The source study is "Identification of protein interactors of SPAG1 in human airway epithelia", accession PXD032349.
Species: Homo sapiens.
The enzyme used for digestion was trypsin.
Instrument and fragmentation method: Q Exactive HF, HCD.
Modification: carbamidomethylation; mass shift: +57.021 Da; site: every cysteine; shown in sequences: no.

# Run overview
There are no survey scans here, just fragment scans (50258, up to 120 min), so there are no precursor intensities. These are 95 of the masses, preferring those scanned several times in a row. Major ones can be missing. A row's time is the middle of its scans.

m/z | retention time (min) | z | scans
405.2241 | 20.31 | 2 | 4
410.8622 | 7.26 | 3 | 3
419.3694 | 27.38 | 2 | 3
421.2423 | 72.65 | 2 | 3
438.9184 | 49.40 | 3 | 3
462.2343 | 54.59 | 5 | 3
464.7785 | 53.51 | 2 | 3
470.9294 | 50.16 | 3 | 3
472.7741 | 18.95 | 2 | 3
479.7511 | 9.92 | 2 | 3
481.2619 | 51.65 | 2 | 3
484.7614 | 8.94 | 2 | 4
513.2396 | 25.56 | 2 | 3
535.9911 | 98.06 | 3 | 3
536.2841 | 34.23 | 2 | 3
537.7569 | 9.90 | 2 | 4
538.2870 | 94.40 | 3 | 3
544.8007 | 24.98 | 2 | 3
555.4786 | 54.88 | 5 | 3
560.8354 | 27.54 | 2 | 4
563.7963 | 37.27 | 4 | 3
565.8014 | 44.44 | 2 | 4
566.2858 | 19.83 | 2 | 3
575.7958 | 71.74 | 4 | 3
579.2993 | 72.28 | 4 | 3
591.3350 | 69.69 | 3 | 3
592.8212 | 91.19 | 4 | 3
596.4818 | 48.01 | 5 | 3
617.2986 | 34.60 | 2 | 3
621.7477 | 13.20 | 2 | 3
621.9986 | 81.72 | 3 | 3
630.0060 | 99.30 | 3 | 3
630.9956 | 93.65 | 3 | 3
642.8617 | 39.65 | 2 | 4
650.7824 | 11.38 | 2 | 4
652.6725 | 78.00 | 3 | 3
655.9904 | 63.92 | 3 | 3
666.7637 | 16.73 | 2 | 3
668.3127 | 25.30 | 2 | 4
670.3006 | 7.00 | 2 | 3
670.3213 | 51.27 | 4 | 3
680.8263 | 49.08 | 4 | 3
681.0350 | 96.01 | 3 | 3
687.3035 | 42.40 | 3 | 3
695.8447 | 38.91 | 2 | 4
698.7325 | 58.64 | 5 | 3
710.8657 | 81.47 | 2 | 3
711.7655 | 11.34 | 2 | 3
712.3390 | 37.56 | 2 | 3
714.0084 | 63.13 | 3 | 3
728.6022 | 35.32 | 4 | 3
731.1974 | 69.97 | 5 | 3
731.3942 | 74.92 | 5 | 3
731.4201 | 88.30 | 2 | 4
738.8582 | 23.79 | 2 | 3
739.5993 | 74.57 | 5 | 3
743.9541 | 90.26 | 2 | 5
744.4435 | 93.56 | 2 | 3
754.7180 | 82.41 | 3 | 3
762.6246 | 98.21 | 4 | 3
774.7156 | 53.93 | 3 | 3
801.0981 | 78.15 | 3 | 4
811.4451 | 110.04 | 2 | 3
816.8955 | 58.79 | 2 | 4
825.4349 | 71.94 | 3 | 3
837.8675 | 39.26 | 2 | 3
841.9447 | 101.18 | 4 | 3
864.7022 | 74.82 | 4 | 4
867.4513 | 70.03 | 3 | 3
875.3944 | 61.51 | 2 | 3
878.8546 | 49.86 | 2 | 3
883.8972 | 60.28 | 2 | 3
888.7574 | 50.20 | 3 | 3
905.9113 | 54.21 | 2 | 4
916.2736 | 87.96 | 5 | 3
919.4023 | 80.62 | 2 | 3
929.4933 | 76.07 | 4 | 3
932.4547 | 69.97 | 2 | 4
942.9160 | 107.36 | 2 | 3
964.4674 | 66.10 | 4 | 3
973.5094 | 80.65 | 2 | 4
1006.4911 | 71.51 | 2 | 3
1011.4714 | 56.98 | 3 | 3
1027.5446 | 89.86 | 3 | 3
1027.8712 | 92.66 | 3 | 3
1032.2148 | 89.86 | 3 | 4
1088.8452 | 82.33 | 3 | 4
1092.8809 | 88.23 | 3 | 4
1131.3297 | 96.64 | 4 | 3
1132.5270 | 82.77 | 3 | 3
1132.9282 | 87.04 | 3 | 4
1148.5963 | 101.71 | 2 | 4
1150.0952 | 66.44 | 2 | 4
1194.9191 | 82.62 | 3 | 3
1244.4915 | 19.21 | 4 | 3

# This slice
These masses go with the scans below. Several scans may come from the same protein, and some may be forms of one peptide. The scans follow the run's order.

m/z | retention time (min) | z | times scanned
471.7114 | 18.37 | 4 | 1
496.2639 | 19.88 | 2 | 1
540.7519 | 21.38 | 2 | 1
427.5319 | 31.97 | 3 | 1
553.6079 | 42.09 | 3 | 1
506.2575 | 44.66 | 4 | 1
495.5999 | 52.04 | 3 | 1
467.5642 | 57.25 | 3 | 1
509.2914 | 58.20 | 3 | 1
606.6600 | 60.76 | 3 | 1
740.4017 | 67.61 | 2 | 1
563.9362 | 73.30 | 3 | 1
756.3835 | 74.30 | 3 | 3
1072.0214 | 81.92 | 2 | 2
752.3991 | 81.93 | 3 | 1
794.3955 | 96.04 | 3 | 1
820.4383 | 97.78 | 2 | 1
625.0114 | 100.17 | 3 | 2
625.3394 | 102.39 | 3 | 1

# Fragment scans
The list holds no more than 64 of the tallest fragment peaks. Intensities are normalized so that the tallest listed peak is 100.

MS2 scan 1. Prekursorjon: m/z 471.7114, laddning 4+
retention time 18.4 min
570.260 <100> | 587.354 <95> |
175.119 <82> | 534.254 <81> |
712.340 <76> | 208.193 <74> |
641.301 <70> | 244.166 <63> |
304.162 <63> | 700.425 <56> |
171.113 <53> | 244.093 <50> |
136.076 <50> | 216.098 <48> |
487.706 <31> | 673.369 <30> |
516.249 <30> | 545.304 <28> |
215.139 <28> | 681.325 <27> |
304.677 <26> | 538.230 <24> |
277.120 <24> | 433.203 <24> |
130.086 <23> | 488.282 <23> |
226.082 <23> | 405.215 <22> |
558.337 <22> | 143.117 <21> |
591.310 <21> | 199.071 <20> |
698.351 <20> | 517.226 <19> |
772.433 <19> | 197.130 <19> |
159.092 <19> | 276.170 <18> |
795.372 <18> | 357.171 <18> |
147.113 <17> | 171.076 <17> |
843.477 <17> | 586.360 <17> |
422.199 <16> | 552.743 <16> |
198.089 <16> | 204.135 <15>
Best match: KFEEFQTDM[+15.9949]AAHEER
Certainty: very strong, 99%
Next best: none in contention
Assignments: 175.119 (y(1) +R), 304.162 (y(2) +E), 433.203 (y(3) +E), 570.260 (y(4) +H), 641.301 (y(5) +A), 712.340 (y(6) +A), 487.706 (y(8)++ +DM[+15.9949]), 538.230 (y(9)++ +T), 276.170 (b(2) +KF), 405.215 (b(3) +E), 534.254 (b(4) +E), 681.325 (b(5) +F), 277.120 (y(4)-NH3++), 795.372 (y(7)-CH4SO), 516.249 (b(4)-H2O), 517.226 (b(4)-NH3)

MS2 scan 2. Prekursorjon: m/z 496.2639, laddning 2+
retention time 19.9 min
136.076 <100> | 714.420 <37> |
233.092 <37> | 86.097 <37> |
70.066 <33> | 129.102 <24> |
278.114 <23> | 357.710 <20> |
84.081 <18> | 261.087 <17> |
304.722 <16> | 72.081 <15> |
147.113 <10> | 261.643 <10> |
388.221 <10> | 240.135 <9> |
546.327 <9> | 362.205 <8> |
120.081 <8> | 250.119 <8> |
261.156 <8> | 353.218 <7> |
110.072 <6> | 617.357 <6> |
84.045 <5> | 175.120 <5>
Best match: YNPAALTNK
Certainty: very strong, 99%
Next best: none in contention
Assignments: 147.113 (y(1) +K), 261.156 (y(2) +N), 362.205 (y(3) +T), 546.327 (y(5) +AL), 617.357 (y(6) +A), 714.420 (y(7) +P), 357.710 (y(7)++), 278.114 (b(2) +YN), 129.102 (y(1)-H2O), 261.087 (b(2)-NH3), 250.119 (a(2)), 240.135 (internal-PAA), 353.218 (internal-PAAL), 70.066 (imm(P)), 84.081 (imm(K-NH3)), 86.097 (imm(L/I)), 136.076 (imm(Y))

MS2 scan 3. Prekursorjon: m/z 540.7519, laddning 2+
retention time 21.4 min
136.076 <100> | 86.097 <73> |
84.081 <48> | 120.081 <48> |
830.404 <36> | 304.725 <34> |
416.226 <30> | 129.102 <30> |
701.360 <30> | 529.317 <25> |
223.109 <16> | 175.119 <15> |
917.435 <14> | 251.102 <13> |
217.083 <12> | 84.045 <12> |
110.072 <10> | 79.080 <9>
Best match: YSEGDLPGSR
Certainty: very strong, 99%
Next best: none in contention
Assignments: 175.119 (y(1) +R), 416.226 (y(4) +PGS), 529.317 (y(5) +L), 701.360 (y(7) +GD), 830.404 (y(8) +E), 917.435 (y(9) +S), 251.102 (b(2) +YS), 223.109 (a(2)), 217.083 (internal-SE), 84.045 (imm(E-H2O)), 86.097 (imm(L/I)), 136.076 (imm(Y))

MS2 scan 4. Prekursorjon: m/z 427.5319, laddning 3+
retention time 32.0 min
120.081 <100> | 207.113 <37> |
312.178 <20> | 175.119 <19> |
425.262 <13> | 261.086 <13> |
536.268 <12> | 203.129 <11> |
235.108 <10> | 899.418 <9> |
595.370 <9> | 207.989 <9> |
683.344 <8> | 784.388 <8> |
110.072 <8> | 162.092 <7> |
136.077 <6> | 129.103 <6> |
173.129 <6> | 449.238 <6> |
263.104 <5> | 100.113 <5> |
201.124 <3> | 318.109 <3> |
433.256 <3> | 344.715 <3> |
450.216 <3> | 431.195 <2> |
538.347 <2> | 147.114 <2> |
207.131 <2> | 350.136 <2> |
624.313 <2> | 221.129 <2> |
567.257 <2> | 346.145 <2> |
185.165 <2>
Best match: FSFDTFSHHR
Certainty: very strong, 99%
Next best: none in contention
Assignments: 175.119 (y(1) +R), 312.178 (y(2) +H), 449.238 (y(3) +H), 536.268 (y(4) +S), 683.344 (y(5) +F), 784.388 (y(6) +T), 899.418 (y(7) +D), 450.216 (y(7)++), 567.257 (y(9)++ +SF), 235.108 (b(2) +FS), 207.113 (a(2)), 263.104 (internal-FD), 350.136 (internal-SFD), 110.072 (imm(H)), 120.081 (imm(F))

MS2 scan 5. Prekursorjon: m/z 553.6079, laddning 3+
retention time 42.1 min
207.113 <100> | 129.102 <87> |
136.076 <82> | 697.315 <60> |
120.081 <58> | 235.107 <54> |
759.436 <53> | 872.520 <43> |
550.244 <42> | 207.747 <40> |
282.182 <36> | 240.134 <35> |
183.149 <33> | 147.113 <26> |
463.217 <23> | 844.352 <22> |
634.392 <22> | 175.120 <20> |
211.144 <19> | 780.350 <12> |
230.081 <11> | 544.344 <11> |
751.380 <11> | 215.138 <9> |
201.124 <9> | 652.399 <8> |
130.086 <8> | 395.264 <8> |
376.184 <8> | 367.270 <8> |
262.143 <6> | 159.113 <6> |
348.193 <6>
Best match: EKPLALYM[+15.9949]FSSNDK
Certainty: very strong, 99%
Next best: none in contention
Assignments: 147.113 (y(1) +K), 262.143 (y(2) +D), 376.184 (y(3) +N), 463.217 (y(4) +S), 550.244 (y(5) +S), 697.315 (y(6) +F), 844.352 (y(7) +M[+15.9949]), 652.399 (b(6)), 129.102 (y(1)-H2O), 130.086 (y(1)-NH3), 780.350 (y(7)-CH4SO), 240.134 (b(2)-H2O), 634.392 (b(6)-H2O), 183.149 (internal-PL-CO), 211.144 (internal-PL), 282.182 (internal-PLA), 395.264 (internal-PLAL), 120.081 (imm(F)), 136.076 (imm(Y))
Another precursor seems to contribute: SFLSQGQVLK, charge 2, m/z 553.81; its peaks: 235.107 (b(2)), 348.193 (b(3)), 544.344 (y(5)), 759.436 (y(7)), 872.520 (y(8))

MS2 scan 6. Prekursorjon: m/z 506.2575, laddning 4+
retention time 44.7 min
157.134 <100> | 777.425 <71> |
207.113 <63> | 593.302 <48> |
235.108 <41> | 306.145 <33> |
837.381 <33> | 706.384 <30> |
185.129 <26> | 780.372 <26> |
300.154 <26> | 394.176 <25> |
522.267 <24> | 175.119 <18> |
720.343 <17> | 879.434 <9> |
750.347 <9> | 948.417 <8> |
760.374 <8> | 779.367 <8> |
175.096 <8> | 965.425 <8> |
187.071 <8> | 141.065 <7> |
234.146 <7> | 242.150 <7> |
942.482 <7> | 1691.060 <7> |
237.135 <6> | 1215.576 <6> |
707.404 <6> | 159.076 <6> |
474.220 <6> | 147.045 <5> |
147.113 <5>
Best match: ALADLVHSHIQSNELCSK
Certainty: very strong, 99%
Next best: none in contention
Assignments: 147.113 (y(1) +K), 234.146 (y(2) +S), 394.176 (y(3) +C), 750.347 (y(6) +NEL), 837.381 (y(7) +S), 965.425 (y(8) +Q), 1215.576 (y(10) +HI), 720.343 (y(12)++ +HS), 185.129 (b(2) +AL), 948.417 (y(8)-NH3), 474.220 (y(8)-H2O++), 157.134 (a(2)), 300.154 (internal-LAD)

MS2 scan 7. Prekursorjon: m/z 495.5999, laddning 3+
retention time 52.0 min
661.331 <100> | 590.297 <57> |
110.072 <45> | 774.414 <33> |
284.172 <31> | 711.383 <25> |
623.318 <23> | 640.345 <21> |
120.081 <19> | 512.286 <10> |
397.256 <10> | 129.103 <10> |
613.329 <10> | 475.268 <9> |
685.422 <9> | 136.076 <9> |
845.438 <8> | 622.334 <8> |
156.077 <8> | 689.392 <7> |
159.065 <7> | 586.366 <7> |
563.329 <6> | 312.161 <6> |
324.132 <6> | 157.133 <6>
Best match: [-17.0265]-QLLHDALAQDLHK
Certainty: very strong, 99%
Next best: none in contention
Assignments: 284.172 (y(2) +HK), 397.256 (y(3) +L), 512.286 (y(4) +D), 640.345 (y(5) +Q), 711.383 (y(6) +A), 475.268 (b(4)), 590.297 (b(5) +D), 661.331 (b(6) +A), 774.414 (b(7) +L), 129.103 (y(1)-H2O), 622.334 (y(5)-H2O), 623.318 (y(5)-NH3), 312.161 (y(5)-NH3++), 324.132 (internal-HDA), 110.072 (imm(H))

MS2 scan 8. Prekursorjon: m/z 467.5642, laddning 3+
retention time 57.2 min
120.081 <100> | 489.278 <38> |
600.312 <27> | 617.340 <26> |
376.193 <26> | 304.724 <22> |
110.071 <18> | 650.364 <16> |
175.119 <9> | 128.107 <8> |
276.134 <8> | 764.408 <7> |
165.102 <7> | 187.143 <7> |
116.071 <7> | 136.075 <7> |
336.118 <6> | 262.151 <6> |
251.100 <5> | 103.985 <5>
Best match: STDYGIFQINSR
Certainty: very strong, 99%
Next best: none in contention
Assignments: 175.119 (y(1) +R), 262.151 (y(2) +S), 376.193 (y(3) +N), 489.278 (y(4) +I), 617.340 (y(5) +Q), 764.408 (y(6) +F), 600.312 (y(5)-NH3), 276.134 (internal-FQ), 336.118 (internal-DYG), 120.081 (imm(F)), 136.075 (imm(Y))

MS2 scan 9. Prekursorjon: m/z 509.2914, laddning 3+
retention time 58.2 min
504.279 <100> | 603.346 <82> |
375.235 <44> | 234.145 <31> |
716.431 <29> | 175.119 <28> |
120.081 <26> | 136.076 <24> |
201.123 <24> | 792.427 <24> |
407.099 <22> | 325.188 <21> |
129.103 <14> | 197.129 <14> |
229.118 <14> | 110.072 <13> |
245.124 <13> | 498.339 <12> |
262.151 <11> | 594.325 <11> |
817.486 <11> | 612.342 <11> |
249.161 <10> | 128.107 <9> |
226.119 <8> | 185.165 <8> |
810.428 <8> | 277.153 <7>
Best match: VPQVSTPTLVE[+14.0157]VSR
Certainty: moderate, 65%
Next best: another sequence or form - very weak, 35%
Assignments: 175.119 (y(1) +R), 262.151 (y(2) +S), 504.279 (y(4) +E[+14.0157]V), 603.346 (y(5) +V), 716.431 (y(6) +L), 817.486 (y(7) +T), 197.129 (b(2) +VP), 325.188 (b(3) +Q), 612.342 (b(6) +VST), 810.428 (b(8) +PT), 245.124 (y(2)-NH3), 594.325 (b(6)-H2O), 792.427 (b(8)-H2O), 226.119 (internal-PQ)

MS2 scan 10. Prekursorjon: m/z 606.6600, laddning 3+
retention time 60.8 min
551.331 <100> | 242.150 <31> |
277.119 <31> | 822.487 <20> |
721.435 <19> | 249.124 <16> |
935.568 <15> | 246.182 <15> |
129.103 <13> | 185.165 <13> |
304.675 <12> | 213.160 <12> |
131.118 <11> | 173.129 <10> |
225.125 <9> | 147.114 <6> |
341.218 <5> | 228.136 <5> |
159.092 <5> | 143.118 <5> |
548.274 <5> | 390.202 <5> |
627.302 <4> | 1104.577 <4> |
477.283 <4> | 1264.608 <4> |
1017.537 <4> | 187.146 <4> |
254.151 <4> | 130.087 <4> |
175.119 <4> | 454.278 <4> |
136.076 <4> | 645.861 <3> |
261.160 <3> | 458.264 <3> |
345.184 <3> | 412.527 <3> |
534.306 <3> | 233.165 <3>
Best match: not identified

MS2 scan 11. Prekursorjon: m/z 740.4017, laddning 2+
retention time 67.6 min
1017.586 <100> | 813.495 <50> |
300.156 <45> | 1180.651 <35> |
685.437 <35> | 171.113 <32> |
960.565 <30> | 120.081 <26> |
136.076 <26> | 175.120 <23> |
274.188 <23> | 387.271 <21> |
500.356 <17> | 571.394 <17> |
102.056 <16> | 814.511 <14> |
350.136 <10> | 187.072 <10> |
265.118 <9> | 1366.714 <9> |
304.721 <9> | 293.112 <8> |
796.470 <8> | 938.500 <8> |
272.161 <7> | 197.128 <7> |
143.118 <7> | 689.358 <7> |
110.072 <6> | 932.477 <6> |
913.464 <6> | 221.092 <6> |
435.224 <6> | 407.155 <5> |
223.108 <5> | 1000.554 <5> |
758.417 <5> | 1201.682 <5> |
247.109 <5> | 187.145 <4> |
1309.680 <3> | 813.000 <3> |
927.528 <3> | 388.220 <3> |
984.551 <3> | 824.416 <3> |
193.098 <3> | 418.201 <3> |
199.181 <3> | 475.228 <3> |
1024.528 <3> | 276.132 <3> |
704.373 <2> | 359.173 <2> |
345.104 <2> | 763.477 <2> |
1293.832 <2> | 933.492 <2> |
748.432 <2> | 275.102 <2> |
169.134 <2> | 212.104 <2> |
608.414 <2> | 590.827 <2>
Best match: LGEYGFQNALIVR
Certainty: very strong, 99%
Next best: none in contention
Assignments: 175.120 (y(1) +R), 274.188 (y(2) +V), 387.271 (y(3) +I), 500.356 (y(4) +L), 571.394 (y(5) +A), 685.437 (y(6) +N), 813.495 (y(7) +Q), 960.565 (y(8) +F), 1017.586 (y(9) +G), 1180.651 (y(10) +Y), 590.827 (y(10)++), 1366.714 (y(12) +GE), 171.113 (b(2) +LG), 300.156 (b(3) +E), 796.470 (y(7)-NH3), 1000.554 (y(9)-NH3), 143.118 (a(2)), 272.161 (a(3)), 187.072 (internal-GE), 193.098 (internal-YG-CO), 221.092 (internal-YG), 265.118 (internal-EY-CO), 275.102 (internal-EY-H2O), 276.132 (internal-FQ), 293.112 (internal-EY), 350.136 (internal-GEY), 407.155 (internal-GEYG), 102.056 (imm(E)), 120.081 (imm(F)), 136.076 (imm(Y))

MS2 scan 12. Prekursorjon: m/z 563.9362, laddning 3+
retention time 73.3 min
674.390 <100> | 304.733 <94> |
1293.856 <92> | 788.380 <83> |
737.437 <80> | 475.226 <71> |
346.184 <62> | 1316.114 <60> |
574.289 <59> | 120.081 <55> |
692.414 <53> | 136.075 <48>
Best match: SDATADDLIDVVEGNR
Certainty: strong, 90%
Next best: none in contention
Assignments: 346.184 (y(3) +GNR), 475.226 (y(4) +E), 574.289 (y(5) +V), 788.380 (y(7) +DV)

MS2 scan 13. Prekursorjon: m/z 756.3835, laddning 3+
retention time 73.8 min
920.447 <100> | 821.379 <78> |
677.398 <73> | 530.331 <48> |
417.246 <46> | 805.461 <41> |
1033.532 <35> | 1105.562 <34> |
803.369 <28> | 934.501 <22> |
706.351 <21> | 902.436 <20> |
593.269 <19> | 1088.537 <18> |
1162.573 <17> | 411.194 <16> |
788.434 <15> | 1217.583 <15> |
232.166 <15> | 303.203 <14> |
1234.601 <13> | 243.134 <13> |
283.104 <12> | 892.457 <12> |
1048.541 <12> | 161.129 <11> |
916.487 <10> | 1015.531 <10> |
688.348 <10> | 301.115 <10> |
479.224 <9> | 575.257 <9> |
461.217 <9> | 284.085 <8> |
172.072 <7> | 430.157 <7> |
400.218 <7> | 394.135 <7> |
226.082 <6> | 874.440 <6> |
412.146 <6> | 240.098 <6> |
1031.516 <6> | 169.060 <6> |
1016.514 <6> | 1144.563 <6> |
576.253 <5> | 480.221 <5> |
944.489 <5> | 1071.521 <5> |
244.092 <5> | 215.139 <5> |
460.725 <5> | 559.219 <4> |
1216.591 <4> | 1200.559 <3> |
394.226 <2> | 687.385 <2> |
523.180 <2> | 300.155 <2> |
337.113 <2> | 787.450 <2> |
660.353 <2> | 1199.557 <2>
Best match: no reliable match

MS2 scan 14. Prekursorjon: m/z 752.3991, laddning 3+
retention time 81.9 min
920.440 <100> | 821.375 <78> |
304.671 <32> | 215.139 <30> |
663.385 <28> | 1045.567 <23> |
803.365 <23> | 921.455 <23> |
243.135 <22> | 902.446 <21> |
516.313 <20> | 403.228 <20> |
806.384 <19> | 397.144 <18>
Best match: TLLELLDM[+15.9949]KIFVDTDSDIR as its M+2 isotope
Certainty: weak, 60%
Next best: another sequence or form - weak, 40%
Assignments: 403.228 (y(3) +DIR), 821.375 (y(7)), 920.440 (y(8) +V), 215.139 (b(2) +TL), 803.365 (y(7)-H2O), 243.135 (internal-LE)

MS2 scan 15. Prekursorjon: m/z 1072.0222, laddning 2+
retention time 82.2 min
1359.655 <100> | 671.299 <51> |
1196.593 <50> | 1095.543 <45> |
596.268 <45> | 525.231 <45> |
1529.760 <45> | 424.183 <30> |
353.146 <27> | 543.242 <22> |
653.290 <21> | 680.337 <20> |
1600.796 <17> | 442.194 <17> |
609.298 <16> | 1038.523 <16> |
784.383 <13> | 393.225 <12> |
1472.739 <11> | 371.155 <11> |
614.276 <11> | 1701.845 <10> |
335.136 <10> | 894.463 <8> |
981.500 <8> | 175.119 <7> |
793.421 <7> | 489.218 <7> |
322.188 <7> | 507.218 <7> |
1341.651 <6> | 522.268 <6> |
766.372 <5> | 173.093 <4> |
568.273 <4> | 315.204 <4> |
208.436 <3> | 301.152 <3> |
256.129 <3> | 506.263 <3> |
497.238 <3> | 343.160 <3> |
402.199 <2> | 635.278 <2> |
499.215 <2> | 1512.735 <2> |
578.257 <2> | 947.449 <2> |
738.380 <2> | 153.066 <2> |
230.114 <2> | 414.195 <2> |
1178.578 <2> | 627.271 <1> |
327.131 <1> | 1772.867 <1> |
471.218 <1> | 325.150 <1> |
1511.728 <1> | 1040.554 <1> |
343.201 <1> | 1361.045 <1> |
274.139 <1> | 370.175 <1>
Best match: IPEMLFSETGGGEKYNDKK
Certainty: strong, 90%
Next best: none in contention
Assignments: 981.500 (y(8)), 1038.523 (y(9) +G), 1095.543 (y(10) +G), 1196.593 (y(11) +T), 947.449 (b(8)), 1178.578 (y(11)-H2O)

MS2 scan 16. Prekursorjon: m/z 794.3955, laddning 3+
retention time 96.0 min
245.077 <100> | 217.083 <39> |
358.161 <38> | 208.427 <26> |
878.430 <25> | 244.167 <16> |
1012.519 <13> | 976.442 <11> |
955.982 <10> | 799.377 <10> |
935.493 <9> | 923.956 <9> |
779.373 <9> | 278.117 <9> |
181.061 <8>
Best match: DELLTNQLIDHLLGENDGM[+15.9949]PK
Certainty: strong, 90%
Next best: none in contention
Assignments: 244.167 (y(2) +PK), 976.442 (y(9)), 955.982 (y(17)++), 1012.519 (y(18)++ +L), 245.077 (b(2) +DE), 358.161 (b(3) +L), 217.083 (a(2))

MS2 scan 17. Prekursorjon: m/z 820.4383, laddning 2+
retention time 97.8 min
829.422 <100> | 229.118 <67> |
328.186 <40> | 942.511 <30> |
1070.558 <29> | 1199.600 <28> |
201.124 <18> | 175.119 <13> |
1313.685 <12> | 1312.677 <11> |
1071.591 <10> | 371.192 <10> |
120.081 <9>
Best match: DLVLEQIPEIWER
Certainty: very strong, 99%
Next best: none in contention
Assignments: 175.119 (y(1) +R), 829.422 (y(6)), 942.511 (y(7) +I), 1070.558 (y(8) +Q), 1199.600 (y(9) +E), 1312.677 (y(10) +L), 229.118 (b(2) +DL), 328.186 (b(3) +V), 201.124 (a(2)), 371.192 (internal-LEQ), 1313.685 (y(10) M+1)

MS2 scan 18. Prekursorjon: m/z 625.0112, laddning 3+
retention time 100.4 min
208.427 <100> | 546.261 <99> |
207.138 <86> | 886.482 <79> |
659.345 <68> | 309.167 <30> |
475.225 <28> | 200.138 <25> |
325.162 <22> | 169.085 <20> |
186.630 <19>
Best match: FSPLTTNLINLLAENGR
Certainty: strong, 90%
Next best: none in contention
Assignments: 475.225 (y(4)), 546.261 (y(5) +A), 659.345 (y(6) +L), 886.482 (y(8) +NL)

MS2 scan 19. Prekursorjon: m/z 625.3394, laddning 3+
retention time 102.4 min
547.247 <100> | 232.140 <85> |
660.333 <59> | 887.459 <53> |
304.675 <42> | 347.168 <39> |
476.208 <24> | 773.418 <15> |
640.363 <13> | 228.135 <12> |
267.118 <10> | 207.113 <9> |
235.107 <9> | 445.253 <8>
Relative to scan 18, the neutral mass is about 0.98 Da heavier. Shifted by that mass: that scan's y(4) to 476.208, y(5) to 547.247, y(6) to 660.333, y(8) to 887.459.
Best match: FSPLTTNLINLLAEN[+0.9840]GR
Certainty: very strong, 99%
Next best: none in contention
Assignments: 232.140 (y(2) +GR), 347.168 (y(3) +N[+0.9840]), 476.208 (y(4) +E), 547.247 (y(5) +A), 660.333 (y(6) +L), 773.418 (y(7) +L), 887.459 (y(8) +N), 235.107 (b(2) +FS), 207.113 (a(2)), 228.135 (internal-NL), 640.363 (internal-PLTTNL)

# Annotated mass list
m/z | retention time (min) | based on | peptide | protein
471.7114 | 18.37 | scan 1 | KFEEFQTDM[+15.9949]AAHEER | SPTAN1
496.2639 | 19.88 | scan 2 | YNPAALTNK | IFT88
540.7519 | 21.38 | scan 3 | YSEGDLPGSR | IFT70A (or a close relative)
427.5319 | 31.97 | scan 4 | FSFDTFSHHR | ALDH3B1
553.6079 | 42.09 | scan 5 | EKPLALYM[+15.9949]FSSNDK | ALDH3A1
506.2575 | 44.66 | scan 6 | ALADLVHSHIQSNELCSK | FECH
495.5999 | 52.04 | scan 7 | [-17.0265]-QLLHDALAQDLHK | ALDH3B1
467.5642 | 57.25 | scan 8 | STDYGIFQINSR | LYZ
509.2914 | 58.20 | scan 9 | VPQVSTPTLVE[+14.0157]VSR (uncertain) | ALB of Bos taurus, a contaminant, if the peptide is right
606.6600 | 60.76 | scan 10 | unknown | -
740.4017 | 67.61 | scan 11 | LGEYGFQNALIVR | ALB of Bos taurus, a contaminant
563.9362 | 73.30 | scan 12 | SDATADDLIDVVEGNR | DRG1
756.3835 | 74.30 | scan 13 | unknown | -
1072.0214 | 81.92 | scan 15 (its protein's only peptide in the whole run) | IPEMLFSETGGGEKYNDKK | DYNC2H1 (rests on one peptide)
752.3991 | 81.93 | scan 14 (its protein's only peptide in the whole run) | TLLELLDM[+15.9949]KIFVDTDSDIR as its M+2 isotope (uncertain) | UCKL1, if the peptide is right (rests on one peptide)
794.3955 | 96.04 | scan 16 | DELLTNQLIDHLLGENDGM[+15.9949]PK | WDR19
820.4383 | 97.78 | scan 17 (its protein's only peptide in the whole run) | DLVLEQIPEIWER | ZMYND10 (rests on one peptide)
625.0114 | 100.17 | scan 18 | FSPLTTNLINLLAENGR | ATP5PO
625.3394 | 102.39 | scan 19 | FSPLTTNLINLLAEN[+0.9840]GR | ATP5PO

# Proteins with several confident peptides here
- Scans 4 and 7: 2 peptides of Aldehyde dehydrogenase family 3 member B1 (ALDH3B1, P43353). These scans cover residues 42-54 and 417-426 of its 468 residues.